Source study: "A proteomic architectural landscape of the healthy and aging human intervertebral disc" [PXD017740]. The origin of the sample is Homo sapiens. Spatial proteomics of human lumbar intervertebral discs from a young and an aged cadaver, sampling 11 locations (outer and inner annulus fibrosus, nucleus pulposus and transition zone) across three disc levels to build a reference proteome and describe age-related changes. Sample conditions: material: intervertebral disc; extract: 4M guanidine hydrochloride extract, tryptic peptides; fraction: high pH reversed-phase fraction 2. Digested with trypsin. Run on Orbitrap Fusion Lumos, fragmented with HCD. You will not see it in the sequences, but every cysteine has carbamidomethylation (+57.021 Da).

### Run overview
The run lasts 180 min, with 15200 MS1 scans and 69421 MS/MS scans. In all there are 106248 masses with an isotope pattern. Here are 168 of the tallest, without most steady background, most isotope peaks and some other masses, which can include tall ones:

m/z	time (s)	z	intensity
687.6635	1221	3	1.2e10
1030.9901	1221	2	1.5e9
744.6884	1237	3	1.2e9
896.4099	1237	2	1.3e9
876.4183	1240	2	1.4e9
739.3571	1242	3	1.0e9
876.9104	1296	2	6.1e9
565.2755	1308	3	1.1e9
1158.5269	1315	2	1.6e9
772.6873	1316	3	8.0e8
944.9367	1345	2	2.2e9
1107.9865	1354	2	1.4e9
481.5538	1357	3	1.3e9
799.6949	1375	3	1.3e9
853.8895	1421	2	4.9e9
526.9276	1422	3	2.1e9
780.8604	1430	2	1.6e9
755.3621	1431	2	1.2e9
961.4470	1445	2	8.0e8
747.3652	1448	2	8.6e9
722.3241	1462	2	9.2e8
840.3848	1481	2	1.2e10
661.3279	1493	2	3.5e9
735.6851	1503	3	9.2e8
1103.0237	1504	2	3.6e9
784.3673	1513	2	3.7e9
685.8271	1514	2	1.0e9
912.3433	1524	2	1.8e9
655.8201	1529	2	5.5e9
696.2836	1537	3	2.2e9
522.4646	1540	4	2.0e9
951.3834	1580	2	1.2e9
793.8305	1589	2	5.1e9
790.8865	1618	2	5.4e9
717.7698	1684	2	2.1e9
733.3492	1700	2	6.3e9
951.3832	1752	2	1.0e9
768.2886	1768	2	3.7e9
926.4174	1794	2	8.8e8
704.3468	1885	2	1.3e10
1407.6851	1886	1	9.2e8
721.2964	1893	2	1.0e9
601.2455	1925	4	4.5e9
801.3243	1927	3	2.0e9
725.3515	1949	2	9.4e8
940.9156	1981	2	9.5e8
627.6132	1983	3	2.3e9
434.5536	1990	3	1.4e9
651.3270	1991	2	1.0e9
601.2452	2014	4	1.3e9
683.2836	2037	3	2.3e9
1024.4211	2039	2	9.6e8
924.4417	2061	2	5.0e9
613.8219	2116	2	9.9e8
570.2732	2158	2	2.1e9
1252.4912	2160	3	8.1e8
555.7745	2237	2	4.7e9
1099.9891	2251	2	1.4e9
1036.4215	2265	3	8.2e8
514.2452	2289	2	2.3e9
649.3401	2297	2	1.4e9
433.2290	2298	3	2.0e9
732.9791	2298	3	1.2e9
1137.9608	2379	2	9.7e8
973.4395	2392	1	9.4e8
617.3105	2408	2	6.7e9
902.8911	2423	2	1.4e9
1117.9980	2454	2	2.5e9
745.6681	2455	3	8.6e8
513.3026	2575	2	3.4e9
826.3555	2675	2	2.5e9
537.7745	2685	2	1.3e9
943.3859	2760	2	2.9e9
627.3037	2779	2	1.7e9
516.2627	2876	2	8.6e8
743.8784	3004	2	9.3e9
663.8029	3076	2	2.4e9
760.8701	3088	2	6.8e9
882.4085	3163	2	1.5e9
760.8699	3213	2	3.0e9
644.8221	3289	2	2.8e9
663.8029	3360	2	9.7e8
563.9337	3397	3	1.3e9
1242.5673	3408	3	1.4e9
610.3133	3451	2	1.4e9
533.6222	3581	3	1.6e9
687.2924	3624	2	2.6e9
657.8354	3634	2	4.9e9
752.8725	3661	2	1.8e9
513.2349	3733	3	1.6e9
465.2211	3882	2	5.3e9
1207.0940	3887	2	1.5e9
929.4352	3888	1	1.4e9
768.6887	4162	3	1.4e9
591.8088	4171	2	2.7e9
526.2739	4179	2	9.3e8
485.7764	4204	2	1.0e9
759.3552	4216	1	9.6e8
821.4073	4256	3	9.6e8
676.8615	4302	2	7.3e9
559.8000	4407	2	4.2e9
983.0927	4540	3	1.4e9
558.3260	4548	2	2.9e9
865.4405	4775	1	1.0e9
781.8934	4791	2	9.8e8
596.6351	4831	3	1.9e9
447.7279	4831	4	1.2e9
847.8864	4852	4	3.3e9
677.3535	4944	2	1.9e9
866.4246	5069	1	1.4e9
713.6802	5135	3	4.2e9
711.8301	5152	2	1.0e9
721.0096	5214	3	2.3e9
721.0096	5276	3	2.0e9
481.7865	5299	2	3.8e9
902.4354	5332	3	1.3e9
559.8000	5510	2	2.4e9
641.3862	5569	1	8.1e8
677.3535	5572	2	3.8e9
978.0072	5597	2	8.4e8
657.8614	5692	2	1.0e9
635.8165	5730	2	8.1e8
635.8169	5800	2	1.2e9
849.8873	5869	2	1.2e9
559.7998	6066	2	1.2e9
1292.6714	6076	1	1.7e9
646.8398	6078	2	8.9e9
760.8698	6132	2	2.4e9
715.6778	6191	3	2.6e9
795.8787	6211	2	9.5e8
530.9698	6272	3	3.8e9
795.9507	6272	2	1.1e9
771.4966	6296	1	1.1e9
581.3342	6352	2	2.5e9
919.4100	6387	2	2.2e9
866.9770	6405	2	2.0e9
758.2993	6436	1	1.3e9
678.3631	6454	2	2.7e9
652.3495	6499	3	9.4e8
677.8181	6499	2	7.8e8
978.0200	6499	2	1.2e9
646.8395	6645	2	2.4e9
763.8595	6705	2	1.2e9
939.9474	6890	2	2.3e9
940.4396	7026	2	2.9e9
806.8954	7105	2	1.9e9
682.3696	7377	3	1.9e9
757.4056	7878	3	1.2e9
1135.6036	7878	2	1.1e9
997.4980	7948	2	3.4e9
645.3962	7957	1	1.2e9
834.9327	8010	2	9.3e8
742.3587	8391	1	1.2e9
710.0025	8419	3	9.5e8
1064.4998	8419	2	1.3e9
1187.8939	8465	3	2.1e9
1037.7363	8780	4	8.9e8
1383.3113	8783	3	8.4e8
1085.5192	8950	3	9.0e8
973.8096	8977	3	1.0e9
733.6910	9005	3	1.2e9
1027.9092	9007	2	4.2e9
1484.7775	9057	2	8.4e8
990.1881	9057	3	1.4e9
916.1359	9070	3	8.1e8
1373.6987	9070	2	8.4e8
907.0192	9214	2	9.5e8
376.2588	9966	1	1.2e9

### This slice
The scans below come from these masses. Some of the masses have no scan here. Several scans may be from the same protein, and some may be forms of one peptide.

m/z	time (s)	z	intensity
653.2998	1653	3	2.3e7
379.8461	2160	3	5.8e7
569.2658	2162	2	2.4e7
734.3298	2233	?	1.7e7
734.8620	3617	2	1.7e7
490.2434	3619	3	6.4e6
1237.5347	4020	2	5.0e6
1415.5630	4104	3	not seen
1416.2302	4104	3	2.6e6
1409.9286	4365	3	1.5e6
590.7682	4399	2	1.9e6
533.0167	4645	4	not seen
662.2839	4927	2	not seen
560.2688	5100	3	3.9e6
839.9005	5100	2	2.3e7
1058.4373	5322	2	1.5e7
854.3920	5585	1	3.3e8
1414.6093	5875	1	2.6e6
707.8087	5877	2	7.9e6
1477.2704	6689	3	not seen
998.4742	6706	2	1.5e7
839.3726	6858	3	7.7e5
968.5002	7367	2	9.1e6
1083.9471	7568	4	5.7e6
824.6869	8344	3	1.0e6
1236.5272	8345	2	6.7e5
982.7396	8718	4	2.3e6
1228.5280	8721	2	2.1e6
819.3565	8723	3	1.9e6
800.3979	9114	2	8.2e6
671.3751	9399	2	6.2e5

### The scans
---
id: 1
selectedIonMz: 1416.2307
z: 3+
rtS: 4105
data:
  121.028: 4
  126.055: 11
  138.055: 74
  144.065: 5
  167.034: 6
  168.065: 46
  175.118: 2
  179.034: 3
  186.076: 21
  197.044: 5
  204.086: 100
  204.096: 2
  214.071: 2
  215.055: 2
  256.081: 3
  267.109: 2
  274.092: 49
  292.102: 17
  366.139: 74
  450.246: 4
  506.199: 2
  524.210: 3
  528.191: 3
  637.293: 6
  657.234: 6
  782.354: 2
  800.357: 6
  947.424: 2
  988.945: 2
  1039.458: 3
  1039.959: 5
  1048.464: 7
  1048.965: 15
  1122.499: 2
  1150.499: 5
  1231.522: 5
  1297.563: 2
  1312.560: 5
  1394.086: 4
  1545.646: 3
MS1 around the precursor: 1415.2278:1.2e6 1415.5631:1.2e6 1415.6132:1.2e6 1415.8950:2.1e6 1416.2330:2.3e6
Fragment matches: none
Best hit: no reliable match

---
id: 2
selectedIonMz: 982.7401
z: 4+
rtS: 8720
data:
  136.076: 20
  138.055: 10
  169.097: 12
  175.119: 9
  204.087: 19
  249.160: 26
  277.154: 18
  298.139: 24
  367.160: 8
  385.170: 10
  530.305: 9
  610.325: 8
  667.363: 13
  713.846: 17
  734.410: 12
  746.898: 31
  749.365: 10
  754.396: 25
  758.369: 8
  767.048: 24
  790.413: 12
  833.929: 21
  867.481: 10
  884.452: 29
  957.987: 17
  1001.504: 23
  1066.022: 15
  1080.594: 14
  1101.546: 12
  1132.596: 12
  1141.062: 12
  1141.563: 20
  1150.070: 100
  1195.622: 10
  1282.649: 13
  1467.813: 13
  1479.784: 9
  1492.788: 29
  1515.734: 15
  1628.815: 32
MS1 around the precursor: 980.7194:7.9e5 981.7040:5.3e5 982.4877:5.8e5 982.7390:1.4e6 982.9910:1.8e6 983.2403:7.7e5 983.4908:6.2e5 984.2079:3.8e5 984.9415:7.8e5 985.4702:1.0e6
Fragment matches:
136.08	imm. Y
169.10	int. PA
175.12	y1
249.16	a2
277.15	b2
298.14	int. PAE
385.17	int. PAES
530.31	y4
667.36	y5
713.85	b13-H2O²⁺
746.90	y13²⁺
749.37	b14-H2O²⁺
754.40	y6
758.37	b14²⁺
767.05	y21³⁺
790.41	y14²⁺
833.93	y15²⁺
867.48	y7
884.45	y16²⁺
957.99	y17²⁺
1001.50	y18²⁺
1066.02	y19²⁺
1080.59	y9
1101.55	y20²⁺
1141.06	y21-H2O²⁺
1141.56	y21-NH3²⁺
1150.07	y21²⁺
1195.62	y10
1282.65	y11
1492.79	y13
1515.73	b14
1628.82	b15
Best hit: YLESLDLSHN(+0.98)GLTALPAESFTSSPLSDVNLSHNQLR via the M+1 peak
Chance of being right: 90%

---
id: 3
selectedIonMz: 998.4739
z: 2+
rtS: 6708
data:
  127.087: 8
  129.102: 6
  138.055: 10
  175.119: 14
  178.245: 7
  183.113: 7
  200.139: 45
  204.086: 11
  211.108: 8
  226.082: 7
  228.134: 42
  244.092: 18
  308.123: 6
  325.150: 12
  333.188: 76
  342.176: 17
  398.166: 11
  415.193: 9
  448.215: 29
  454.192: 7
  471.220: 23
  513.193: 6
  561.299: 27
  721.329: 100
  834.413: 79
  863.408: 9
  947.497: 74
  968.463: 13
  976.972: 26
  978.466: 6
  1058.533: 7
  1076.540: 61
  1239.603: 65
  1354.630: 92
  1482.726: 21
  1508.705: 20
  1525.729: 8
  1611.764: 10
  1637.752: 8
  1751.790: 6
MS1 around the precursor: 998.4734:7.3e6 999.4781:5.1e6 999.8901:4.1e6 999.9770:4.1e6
Fragment matches:
175.12	y1
200.14	a2
211.11	b2-NH3
226.08	int. NE-H2O
228.13	b2
244.09	int. NE
325.15	b3-NH3
333.19	y3
342.18	b3
415.19	int. NEK(+43.01)
448.22	y4
454.19	b4-NH3
471.22	b4
561.30	y5
721.33	y6
834.41	y7
947.50	y8
1058.53	y9-H2O
1076.54	y9
1239.60	y10
1354.63	y11
1508.71	y12-NH3
1525.73	y12
1637.75	y13-NH3
1751.79	y14-NH3
Best hit: NLNEK(+43.01)DYELLCLDGTR
Chance of being right: 90%

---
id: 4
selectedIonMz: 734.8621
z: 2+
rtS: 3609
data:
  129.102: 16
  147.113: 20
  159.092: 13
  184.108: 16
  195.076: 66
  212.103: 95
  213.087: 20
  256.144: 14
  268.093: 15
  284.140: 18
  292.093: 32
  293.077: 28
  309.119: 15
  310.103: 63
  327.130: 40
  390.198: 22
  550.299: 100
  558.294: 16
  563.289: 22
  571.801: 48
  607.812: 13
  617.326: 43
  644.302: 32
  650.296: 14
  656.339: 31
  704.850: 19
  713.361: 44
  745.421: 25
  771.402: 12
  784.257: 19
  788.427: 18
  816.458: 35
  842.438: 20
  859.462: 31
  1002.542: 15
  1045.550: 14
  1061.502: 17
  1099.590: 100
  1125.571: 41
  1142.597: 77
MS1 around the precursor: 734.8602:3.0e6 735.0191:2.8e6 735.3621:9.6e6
Fragment matches:
129.10	y1-H2O
147.11	y1
159.09	imm. W
184.11	a2
195.08	b2-NH3
212.10	b2
213.09	int. PD
256.14	int. PW-CO
284.14	int. PW
309.12	b3-H2O
310.10	b3-NH3
327.13	b3
390.20	y3
563.29	y9-NH3²⁺
571.80	y9²⁺
617.33	y5
771.40	y6-NH3
788.43	y6
842.44	y7-NH3
859.46	y7
1045.55	y8
1125.57	y9-NH3
1142.60	y9
Best hit: NPDPWAK(+43.01)NLNEK
Chance of being right: 90%

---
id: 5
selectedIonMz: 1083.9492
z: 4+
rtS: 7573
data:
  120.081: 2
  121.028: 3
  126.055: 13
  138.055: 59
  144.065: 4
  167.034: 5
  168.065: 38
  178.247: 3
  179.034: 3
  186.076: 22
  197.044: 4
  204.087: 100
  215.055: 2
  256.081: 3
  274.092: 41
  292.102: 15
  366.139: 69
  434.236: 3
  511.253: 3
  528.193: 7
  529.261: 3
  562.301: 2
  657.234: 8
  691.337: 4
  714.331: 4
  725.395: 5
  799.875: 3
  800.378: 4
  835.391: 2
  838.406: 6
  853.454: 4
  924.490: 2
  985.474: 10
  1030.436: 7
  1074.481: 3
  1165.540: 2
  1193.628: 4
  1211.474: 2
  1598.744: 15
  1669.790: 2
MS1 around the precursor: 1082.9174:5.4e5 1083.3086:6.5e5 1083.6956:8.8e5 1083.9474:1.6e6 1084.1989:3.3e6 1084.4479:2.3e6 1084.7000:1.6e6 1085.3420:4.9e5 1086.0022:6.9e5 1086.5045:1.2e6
Fragment matches: none
Best hit: no confident match

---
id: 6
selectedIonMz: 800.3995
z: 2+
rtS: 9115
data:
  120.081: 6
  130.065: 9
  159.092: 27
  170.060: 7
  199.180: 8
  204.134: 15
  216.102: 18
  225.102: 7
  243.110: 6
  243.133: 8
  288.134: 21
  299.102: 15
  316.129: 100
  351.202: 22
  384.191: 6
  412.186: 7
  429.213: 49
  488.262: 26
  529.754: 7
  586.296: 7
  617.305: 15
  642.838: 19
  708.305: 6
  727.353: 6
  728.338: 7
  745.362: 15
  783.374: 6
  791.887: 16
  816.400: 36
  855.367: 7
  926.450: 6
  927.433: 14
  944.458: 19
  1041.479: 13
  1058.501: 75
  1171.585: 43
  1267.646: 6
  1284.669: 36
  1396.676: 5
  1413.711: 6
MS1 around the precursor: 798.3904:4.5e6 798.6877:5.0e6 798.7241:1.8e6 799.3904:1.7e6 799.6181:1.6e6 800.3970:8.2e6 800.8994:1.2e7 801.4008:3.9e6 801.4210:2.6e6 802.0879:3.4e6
Fragment matches:
120.08	imm. F
159.09	imm. W
204.13	y2
243.11	int. NQ
243.13	int. EL
288.13	a2
316.13	b2
351.20	y3
429.21	b3
488.26	y4
529.75	y9²⁺
586.30	y10²⁺
617.31	y5
642.84	y11²⁺
727.35	b12²⁺
728.34	y6-NH3
745.36	y6
791.89	p-NH3²⁺
816.40	y7
926.45	y8-H2O
927.43	y8-NH3
944.46	y8
1041.48	y9-NH3
1058.50	y9
1171.59	y10
1267.65	y11-NH3
1284.67	y11
1396.68	b11
1413.71	y12
Best hit: WELLNQAQEHFGK
Chance of being right: 99%

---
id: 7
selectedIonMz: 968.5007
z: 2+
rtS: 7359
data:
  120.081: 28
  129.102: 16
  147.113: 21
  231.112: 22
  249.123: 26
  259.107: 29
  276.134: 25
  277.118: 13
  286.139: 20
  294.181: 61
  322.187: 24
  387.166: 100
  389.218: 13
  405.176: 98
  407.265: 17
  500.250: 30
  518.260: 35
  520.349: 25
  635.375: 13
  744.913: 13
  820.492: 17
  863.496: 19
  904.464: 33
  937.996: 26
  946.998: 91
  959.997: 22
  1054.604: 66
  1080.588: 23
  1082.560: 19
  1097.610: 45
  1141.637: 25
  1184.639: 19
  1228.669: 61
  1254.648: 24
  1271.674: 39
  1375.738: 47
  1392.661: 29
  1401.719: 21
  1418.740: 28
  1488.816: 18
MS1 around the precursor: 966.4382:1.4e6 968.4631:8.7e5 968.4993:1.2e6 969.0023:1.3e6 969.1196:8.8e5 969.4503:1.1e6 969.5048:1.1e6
Fragment matches:
120.08	imm. F
129.10	y1-H2O
147.11	y1
249.12	a2
259.11	b2-H2O
276.13	int. FQ
277.12	b2
294.18	y2
387.17	b3-H2O
389.22	int. FQL
405.18	b3
407.27	y3
500.25	b4-H2O
518.26	b4
520.35	y4
635.38	y5
863.50	y7
1080.59	y9-NH3
1097.61	y9
1184.64	y10
1254.65	y11-NH3
1271.67	y11
1401.72	y12-NH3
1418.74	y12
Best hit: EFQLFSSPHGK(+43.01)DLLFK
Chance of being right: 85%

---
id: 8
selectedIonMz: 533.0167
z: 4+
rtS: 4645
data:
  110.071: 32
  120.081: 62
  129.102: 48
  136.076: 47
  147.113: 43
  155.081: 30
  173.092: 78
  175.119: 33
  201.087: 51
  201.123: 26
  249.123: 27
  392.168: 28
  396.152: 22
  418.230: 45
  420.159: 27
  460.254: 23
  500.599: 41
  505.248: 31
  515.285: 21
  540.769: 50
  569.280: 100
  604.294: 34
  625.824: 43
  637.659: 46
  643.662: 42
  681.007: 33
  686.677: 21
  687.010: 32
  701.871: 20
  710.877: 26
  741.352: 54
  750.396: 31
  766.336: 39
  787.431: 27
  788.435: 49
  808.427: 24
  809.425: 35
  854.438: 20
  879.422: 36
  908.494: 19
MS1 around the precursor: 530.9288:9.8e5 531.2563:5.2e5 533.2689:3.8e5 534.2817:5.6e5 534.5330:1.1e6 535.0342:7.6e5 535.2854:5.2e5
Fragment matches:
110.07	imm. H
129.10	y1-H2O
147.11	y1
155.08	int. GP
173.09	a2
201.09	b2
396.15	int. EEH
418.23	y4
540.77	y10²⁺
569.28	y11²⁺
604.29	y6
625.82	y12²⁺
643.66	y18³⁺
686.68	y19³⁺
687.01	y19³⁺+i
701.87	y14-H2O²⁺
710.88	y14²⁺
741.35	y7
766.34	b7
854.44	y8
879.42	b8
Best hit: AEEEHLGILGPQ(+0.98)LHADVGDK
Chance of being right: 95%

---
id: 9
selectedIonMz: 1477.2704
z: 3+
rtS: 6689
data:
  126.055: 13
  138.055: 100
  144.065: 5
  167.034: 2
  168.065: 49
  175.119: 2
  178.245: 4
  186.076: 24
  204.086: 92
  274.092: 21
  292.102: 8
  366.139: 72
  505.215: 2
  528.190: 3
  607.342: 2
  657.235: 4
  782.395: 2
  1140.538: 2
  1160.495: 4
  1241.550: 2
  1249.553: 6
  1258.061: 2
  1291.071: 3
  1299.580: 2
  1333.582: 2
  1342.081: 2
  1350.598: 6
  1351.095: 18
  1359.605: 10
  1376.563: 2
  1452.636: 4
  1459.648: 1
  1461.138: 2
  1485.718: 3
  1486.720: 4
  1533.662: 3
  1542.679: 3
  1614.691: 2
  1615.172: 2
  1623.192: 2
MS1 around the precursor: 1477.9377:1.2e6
Fragment matches: none
Best hit: none found

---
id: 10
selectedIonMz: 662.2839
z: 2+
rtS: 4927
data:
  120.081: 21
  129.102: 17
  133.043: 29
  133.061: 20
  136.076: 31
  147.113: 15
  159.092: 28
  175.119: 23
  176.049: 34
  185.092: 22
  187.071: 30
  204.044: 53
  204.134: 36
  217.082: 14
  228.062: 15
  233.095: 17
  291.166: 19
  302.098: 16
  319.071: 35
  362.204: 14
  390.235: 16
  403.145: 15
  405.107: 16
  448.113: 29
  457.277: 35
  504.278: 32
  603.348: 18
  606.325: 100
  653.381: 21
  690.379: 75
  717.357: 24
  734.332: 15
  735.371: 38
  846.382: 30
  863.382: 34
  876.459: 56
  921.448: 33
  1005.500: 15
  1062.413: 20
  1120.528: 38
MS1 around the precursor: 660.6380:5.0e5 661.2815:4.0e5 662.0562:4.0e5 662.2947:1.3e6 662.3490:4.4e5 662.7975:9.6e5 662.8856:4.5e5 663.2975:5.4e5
Fragment matches:
129.10	y1-H2O
133.04	imm. C(cam)
147.11	y1
159.09	imm. W
176.05	a1
204.04	b1
204.13	y2
319.07	b2
390.24	y4
448.11	b3
504.28	y5
603.35	y6
690.38	y7
876.46	y8
1005.50	y9
1120.53	y10
Best hit: (+43.01)-CDEWSVNSVGK
Chance of being right: 90%

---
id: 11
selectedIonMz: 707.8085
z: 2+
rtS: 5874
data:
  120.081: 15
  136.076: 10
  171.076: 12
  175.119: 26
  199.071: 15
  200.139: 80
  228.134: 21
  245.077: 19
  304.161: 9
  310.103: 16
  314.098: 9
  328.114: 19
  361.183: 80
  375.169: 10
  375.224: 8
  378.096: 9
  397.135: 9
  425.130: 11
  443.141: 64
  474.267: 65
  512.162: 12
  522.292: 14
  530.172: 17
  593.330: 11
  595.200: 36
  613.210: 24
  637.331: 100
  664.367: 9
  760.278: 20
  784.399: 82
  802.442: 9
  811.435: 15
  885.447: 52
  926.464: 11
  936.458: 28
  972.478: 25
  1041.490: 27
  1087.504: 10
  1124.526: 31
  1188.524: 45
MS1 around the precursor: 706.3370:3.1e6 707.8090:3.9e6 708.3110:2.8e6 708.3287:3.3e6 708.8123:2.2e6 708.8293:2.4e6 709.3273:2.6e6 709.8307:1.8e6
Fragment matches:
120.08	imm. F
136.08	imm. Y
171.08	a2
175.12	y1
199.07	b2
245.08	int. ED
304.16	y2
310.10	b3-H2O
328.11	b3
361.18	y3
425.13	b4-H2O
443.14	b4
474.27	y4
512.16	b5-H2O
530.17	b5
613.21	b6-H2O
637.33	y5
760.28	b7-H2O
784.40	y6
885.45	y7
972.48	y8
1087.50	y9
Best hit: (-17.03)-QSEDSTFYLGER
Chance of being right: 99%

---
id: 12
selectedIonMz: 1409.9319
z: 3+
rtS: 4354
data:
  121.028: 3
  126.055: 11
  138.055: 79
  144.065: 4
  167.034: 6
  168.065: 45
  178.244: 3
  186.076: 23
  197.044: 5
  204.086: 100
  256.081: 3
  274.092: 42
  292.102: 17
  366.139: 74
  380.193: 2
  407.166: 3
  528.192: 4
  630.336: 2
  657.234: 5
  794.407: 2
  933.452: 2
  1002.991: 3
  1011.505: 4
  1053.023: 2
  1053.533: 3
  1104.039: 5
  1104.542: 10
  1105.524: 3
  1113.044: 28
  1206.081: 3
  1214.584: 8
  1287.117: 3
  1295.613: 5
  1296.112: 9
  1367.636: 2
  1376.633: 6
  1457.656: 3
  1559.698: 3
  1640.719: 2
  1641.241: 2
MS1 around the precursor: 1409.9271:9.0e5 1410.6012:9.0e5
Fragment matches: none
Best hit: no confident match

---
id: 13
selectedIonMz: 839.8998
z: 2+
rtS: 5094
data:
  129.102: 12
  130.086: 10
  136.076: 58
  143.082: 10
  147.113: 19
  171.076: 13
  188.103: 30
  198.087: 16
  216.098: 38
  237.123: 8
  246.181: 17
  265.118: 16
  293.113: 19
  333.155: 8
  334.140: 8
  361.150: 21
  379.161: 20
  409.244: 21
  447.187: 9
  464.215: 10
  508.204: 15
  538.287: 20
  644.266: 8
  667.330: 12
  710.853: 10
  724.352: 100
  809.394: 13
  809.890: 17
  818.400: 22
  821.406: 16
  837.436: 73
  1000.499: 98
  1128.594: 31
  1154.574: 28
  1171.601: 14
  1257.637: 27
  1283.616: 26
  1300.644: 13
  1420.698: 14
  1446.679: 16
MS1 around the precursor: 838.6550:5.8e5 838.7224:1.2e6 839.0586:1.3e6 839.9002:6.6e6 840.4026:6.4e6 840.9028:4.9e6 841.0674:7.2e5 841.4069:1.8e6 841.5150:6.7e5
Fragment matches:
129.10	y1-H2O
130.09	y1-NH3
136.08	imm. Y
147.11	y1
188.10	a2
198.09	b2-H2O
216.10	b2
237.12	int. TY-CO
246.18	y2
265.12	int. TY
293.11	int. YE
361.15	b3-H2O
379.16	b3
409.24	y3
464.22	int. YEK(+43.01)
508.20	b4
538.29	y4
667.33	y5
724.35	y6
837.44	y7
1000.50	y8
1154.57	y9-NH3
1171.60	y9
1283.62	y10-NH3
1300.64	y10
1446.68	y11-NH3
Best hit: NTYEK(+43.01)YLGEEYVK
Chance of being right: 90%

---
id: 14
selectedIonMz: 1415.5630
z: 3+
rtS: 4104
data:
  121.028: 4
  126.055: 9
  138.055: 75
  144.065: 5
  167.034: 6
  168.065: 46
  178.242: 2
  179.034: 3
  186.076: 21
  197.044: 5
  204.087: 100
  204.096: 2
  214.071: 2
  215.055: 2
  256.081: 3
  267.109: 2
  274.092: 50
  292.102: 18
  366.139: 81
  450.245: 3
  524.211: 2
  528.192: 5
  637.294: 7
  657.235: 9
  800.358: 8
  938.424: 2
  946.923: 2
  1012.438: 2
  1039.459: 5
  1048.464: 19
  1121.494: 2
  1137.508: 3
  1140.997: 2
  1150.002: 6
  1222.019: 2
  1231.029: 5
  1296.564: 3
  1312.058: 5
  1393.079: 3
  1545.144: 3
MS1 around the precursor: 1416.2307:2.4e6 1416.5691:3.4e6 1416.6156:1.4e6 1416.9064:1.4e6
Fragment matches:
138.06	oxonium HexNAc fragment
144.07	oxonium HexNAc fragment
168.07	oxonium HexNAc-2H2O
186.08	oxonium HexNAc-H2O
204.09	oxonium HexNAc
267.11	b2
274.09	oxonium NeuAc-H2O
292.10	oxonium NeuAc
366.14	oxonium HexHexNAc
450.25	y3
524.21	b5
528.19	oxonium Hex2HexNAc
637.29	b6
657.24	oxonium HexHexNAcNeuAc
800.36	b7
946.92	Y0²⁺
1012.44	b9
1048.46	Y1²⁺
1121.49	Y1+Fuc²⁺
1150.00	Y2²⁺
1231.03	Y3²⁺
1312.06	Y4²⁺
1393.08	Y5²⁺
Best hit: EHEGAIYPDN(+2350.83)TTDFQR via the M+1 peak
Chance of being right: 90%

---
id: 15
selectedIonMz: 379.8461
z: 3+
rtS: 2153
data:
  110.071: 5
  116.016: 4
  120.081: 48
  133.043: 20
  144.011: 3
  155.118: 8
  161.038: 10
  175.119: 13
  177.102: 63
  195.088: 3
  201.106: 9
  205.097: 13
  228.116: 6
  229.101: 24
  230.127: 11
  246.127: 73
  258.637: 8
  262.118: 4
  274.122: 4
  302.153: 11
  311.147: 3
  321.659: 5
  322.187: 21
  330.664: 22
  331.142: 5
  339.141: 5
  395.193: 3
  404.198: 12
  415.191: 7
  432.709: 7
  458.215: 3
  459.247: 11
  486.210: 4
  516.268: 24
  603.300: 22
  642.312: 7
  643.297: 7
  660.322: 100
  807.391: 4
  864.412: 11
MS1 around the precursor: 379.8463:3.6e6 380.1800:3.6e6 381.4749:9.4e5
Fragment matches:
133.04	a1
175.12	y1
246.13	a2
274.12	b2
302.15	int. LGM
331.14	b3
395.19	y7-H2O²⁺
404.20	y7²⁺
432.71	y8²⁺
807.39	y7
864.41	y8
Best hit: CLGMGRNSSR
Chance of being right: 90%

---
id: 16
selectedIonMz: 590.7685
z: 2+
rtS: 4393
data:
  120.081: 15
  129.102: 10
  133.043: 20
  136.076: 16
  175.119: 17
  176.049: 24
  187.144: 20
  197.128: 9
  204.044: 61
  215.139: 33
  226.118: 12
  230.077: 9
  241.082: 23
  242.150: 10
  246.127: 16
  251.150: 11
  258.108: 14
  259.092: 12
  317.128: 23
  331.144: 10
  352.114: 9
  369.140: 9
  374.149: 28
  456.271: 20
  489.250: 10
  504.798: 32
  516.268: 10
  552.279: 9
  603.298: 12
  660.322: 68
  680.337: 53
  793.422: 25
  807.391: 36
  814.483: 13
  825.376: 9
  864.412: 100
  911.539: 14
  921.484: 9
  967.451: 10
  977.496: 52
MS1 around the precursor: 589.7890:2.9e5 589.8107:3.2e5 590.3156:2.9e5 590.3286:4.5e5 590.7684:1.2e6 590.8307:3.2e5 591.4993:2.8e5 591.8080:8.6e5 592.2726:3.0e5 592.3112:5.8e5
Fragment matches:
133.04	imm. C(cam)
175.12	y1
176.05	a1
204.04	b1
317.13	b2
374.15	b3
489.25	y9²⁺
807.39	y7
864.41	y8
977.50	y9
Best hit: (+43.01)-CLGMGRNSSR
Chance of being right: 40%

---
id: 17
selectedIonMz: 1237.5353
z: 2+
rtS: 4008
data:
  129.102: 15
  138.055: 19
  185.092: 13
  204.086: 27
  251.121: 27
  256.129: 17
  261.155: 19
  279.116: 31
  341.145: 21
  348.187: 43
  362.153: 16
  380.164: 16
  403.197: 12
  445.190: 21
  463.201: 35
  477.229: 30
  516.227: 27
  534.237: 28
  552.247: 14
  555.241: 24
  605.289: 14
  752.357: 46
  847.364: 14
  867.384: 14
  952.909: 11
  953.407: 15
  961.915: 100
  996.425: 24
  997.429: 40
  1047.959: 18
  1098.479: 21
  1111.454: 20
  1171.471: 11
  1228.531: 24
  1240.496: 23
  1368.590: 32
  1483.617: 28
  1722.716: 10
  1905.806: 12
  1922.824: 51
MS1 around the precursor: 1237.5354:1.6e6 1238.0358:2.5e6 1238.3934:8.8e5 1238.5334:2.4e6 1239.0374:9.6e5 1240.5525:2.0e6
Fragment matches:
129.10	y1-H2O
251.12	a2
261.16	y2
279.12	b2
341.15	int. PDQ
348.19	y3
362.15	b3-H2O
380.16	b3
463.20	b4-H2O
477.23	y4
534.24	b5-H2O
552.25	b5
555.24	int. PDQVD
605.29	y5
752.36	y6
847.36	y14-NH3²⁺
867.38	y7
952.91	y16-H2O²⁺
953.41	y16-NH3²⁺
961.92	y16²⁺
996.43	y8
997.43	y17²⁺
1047.96	y18²⁺
1098.48	y19²⁺
1111.45	y9
1228.53	p-H2O²⁺
1240.50	y10
1368.59	y11
1483.62	y12
1722.72	b15
1905.81	y16-NH3
1922.82	y16
Best hit: MFTTAPDQVDKEDEDFQESNK
Chance of being right: 99%

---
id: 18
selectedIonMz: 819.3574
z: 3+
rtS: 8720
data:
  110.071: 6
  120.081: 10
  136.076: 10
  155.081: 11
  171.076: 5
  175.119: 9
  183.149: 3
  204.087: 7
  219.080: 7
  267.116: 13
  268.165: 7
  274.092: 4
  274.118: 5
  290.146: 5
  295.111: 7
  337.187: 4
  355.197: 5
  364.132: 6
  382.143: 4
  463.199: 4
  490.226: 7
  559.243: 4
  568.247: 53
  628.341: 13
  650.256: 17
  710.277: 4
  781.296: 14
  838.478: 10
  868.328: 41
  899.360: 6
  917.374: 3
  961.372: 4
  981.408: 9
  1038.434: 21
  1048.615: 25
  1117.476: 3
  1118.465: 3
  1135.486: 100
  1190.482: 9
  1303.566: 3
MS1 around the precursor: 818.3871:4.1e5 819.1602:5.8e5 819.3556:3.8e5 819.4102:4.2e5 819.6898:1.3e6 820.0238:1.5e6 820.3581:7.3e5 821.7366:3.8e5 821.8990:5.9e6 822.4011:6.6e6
Fragment matches:
120.08	imm. F
136.08	imm. Y
155.08	int. PG
175.12	y1
219.08	int. SM
267.12	a2
268.17	int. LPG
290.15	y2
295.11	b2
355.20	int. GSLP
364.13	b3-H2O
382.14	b3
463.20	b4-H2O
490.23	y4
559.24	y10-H2O²⁺
568.25	y10²⁺
650.26	y5
781.30	y6
868.33	y7
899.36	b8-H2O
917.37	b8
981.41	y8
1038.43	y9
1117.48	y10-H2O
1118.47	y10-NH3
1135.49	y10
1190.48	b11-H2O
1303.57	b12-H2O
Best hit: MYSVN(+0.98)GYTFGSLPGLSMCAEDR
Chance of being right: 90%

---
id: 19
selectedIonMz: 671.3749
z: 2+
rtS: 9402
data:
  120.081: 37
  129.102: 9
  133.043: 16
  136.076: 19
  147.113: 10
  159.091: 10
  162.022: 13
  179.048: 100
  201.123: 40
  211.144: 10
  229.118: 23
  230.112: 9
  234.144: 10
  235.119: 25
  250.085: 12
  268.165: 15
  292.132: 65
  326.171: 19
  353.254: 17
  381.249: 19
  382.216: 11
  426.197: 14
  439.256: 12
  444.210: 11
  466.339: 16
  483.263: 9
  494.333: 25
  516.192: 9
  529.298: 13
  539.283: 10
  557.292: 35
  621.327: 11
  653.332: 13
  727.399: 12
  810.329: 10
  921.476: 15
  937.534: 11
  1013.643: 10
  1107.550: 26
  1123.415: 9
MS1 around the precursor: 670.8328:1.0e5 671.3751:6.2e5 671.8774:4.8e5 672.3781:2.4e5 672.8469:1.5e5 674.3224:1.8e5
Fragment matches:
133.04	imm. C(cam)
179.05	y1
201.12	a2
211.14	int. PL
229.12	b2
268.17	int. IGP
292.13	y2
381.25	int. LIGP
426.20	b5-H2O
444.21	b5
529.30	a6
539.28	b6-H2O
557.29	b6
727.40	b8
937.53	b10
Best hit: DIASGLIGPLIIC
Chance of being right: 99%

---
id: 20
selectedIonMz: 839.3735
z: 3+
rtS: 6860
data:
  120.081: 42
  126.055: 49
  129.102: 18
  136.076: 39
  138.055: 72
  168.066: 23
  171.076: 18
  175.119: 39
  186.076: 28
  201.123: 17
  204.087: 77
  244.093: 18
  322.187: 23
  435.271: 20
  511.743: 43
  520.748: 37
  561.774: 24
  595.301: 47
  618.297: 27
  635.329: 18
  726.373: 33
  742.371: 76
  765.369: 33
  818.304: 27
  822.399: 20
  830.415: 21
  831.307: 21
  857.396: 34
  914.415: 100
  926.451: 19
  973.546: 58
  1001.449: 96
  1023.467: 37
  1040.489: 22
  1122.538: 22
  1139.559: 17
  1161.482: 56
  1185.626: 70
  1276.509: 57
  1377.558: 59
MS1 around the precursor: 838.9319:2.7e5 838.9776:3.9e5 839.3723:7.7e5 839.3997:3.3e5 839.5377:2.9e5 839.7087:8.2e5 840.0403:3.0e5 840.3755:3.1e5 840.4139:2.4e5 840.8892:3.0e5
Fragment matches:
120.08	imm. F
175.12	y1
201.12	int. VT
322.19	y2
435.27	y3
511.74	b9-H2O²⁺
520.75	b9²⁺
561.77	b10-NH3²⁺
595.30	y4
618.30	b5-NH3
635.33	b5
742.37	y5
765.37	b6-NH3
857.40	y6
914.42	y7
926.45	b8
1001.45	y8
1023.47	b9-NH3
1040.49	b9
1122.54	b10-NH3
1139.56	b10
1161.48	y9
1276.51	y10
1377.56	y11
Best hit: QQQHLFGSNVTDCSGN(+0.98)FCLFR
Chance of being right: 99%

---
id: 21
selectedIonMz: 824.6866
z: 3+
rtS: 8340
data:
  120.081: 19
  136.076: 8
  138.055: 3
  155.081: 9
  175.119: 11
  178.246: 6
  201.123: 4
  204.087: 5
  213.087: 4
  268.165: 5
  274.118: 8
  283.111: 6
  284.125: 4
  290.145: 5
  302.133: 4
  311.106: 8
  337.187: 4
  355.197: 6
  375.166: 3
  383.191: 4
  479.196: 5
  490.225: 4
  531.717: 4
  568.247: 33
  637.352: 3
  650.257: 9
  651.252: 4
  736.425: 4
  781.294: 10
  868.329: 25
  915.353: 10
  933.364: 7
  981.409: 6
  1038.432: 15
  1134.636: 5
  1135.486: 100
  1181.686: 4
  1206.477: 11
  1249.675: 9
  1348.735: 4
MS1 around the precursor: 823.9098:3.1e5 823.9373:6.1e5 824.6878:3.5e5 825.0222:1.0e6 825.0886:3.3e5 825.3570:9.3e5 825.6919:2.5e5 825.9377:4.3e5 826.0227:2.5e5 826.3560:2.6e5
Against scan 18, the neutral mass is about 15.99 Da heavier. Recurring here: that scan's y4, y5, y6, y7, y8, y9, y10 and y10²⁺. Moved by the same mass: that scan's b2 to 311.11, b8 to 933.36.
Fragment matches:
120.08	imm. F
136.08	imm. Y
155.08	int. PG
175.12	y1
201.12	int. SL
268.17	int. LPG
283.11	a2
284.13	int. SVN(+0.98)-H2O
290.15	y2
302.13	int. SVN(+0.98)
311.11	b2
355.20	int. GSLP
479.20	b4-H2O
490.23	y4
568.25	y10²⁺
650.26	y5
781.29	y6
868.33	y7
915.35	b8-H2O
933.36	b8
981.41	y8
1038.43	y9
1135.49	y10
1206.48	b11-H2O
Best hit: M(+15.99)YSVN(+0.98)GYTFGSLPGLSMCAEDR
Chance of being right: 90%

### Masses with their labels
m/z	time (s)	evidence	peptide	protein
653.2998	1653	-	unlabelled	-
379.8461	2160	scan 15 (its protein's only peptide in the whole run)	CLGMGRNSSR	ATXN7L3 (rests on one peptide)
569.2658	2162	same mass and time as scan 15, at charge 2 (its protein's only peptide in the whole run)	CLGMGRNSSR	ATXN7L3 (rests on one peptide)
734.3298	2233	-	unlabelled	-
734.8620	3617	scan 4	NPDPWAK(+43.01)NLNEK	TF
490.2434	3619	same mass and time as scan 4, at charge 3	NPDPWAK(+43.01)NLNEK	TF
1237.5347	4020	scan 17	MFTTAPDQVDKEDEDFQESNK	CP
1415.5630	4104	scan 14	EHEGAIYPDN(+2350.83)TTDFQR via the M+1 peak	CP
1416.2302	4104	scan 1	unlabelled	-
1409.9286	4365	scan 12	unlabelled	-
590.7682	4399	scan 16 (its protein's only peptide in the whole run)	(+43.01)-CLGMGRNSSR (only a guess)	ATXN7L3, if the peptide is right (rests on one peptide)
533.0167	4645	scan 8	AEEEHLGILGPQ(+0.98)LHADVGDK	CP
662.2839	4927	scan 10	(+43.01)-CDEWSVNSVGK	TF
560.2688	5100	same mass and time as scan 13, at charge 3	NTYEK(+43.01)YLGEEYVK	TF
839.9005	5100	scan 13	NTYEK(+43.01)YLGEEYVK	TF
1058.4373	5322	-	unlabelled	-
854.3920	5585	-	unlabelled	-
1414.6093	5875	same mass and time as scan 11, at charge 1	(-17.03)-QSEDSTFYLGER	CP
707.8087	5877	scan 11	(-17.03)-QSEDSTFYLGER	CP
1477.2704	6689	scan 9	unlabelled	-
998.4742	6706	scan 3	NLNEK(+43.01)DYELLCLDGTR	TF
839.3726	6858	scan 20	QQQHLFGSNVTDCSGN(+0.98)FCLFR	TF
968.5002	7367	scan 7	EFQLFSSPHGK(+43.01)DLLFK	TF
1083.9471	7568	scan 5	unlabelled	-
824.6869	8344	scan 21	M(+15.99)YSVN(+0.98)GYTFGSLPGLSMCAEDR	CP
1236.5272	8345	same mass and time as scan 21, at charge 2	M(+15.99)YSVN(+0.98)GYTFGSLPGLSMCAEDR	CP
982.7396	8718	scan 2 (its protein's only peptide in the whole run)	YLESLDLSHN(+0.98)GLTALPAESFTSSPLSDVNLSHNQLR via the M+1 peak	TSKU (rests on one peptide)
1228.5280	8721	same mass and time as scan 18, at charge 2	MYSVN(+0.98)GYTFGSLPGLSMCAEDR	CP
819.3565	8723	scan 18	MYSVN(+0.98)GYTFGSLPGLSMCAEDR	CP
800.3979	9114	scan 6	WELLNQAQEHFGK	TF
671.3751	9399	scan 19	DIASGLIGPLIIC	CP (or a close relative)

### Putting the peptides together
- Scans 3, 4, 6, 7, 10, 13 and 20: 7 peptides of Serotransferrin (TF, P02787). These scans cover residues 283-295, 300-315, 374-384, 565-587, 622-642 and 664-676 of its 698 residues.
- Scans 8, 11, 14, 17, 18, 19 and 21: 6 peptides of Ceruloplasmin (CP, P00450). These scans cover residues 129-144, 188-200, 259-280, 599-619, 721-732 and 800-819 of its 1065 residues. 1 of the peptides could also come from a close relative.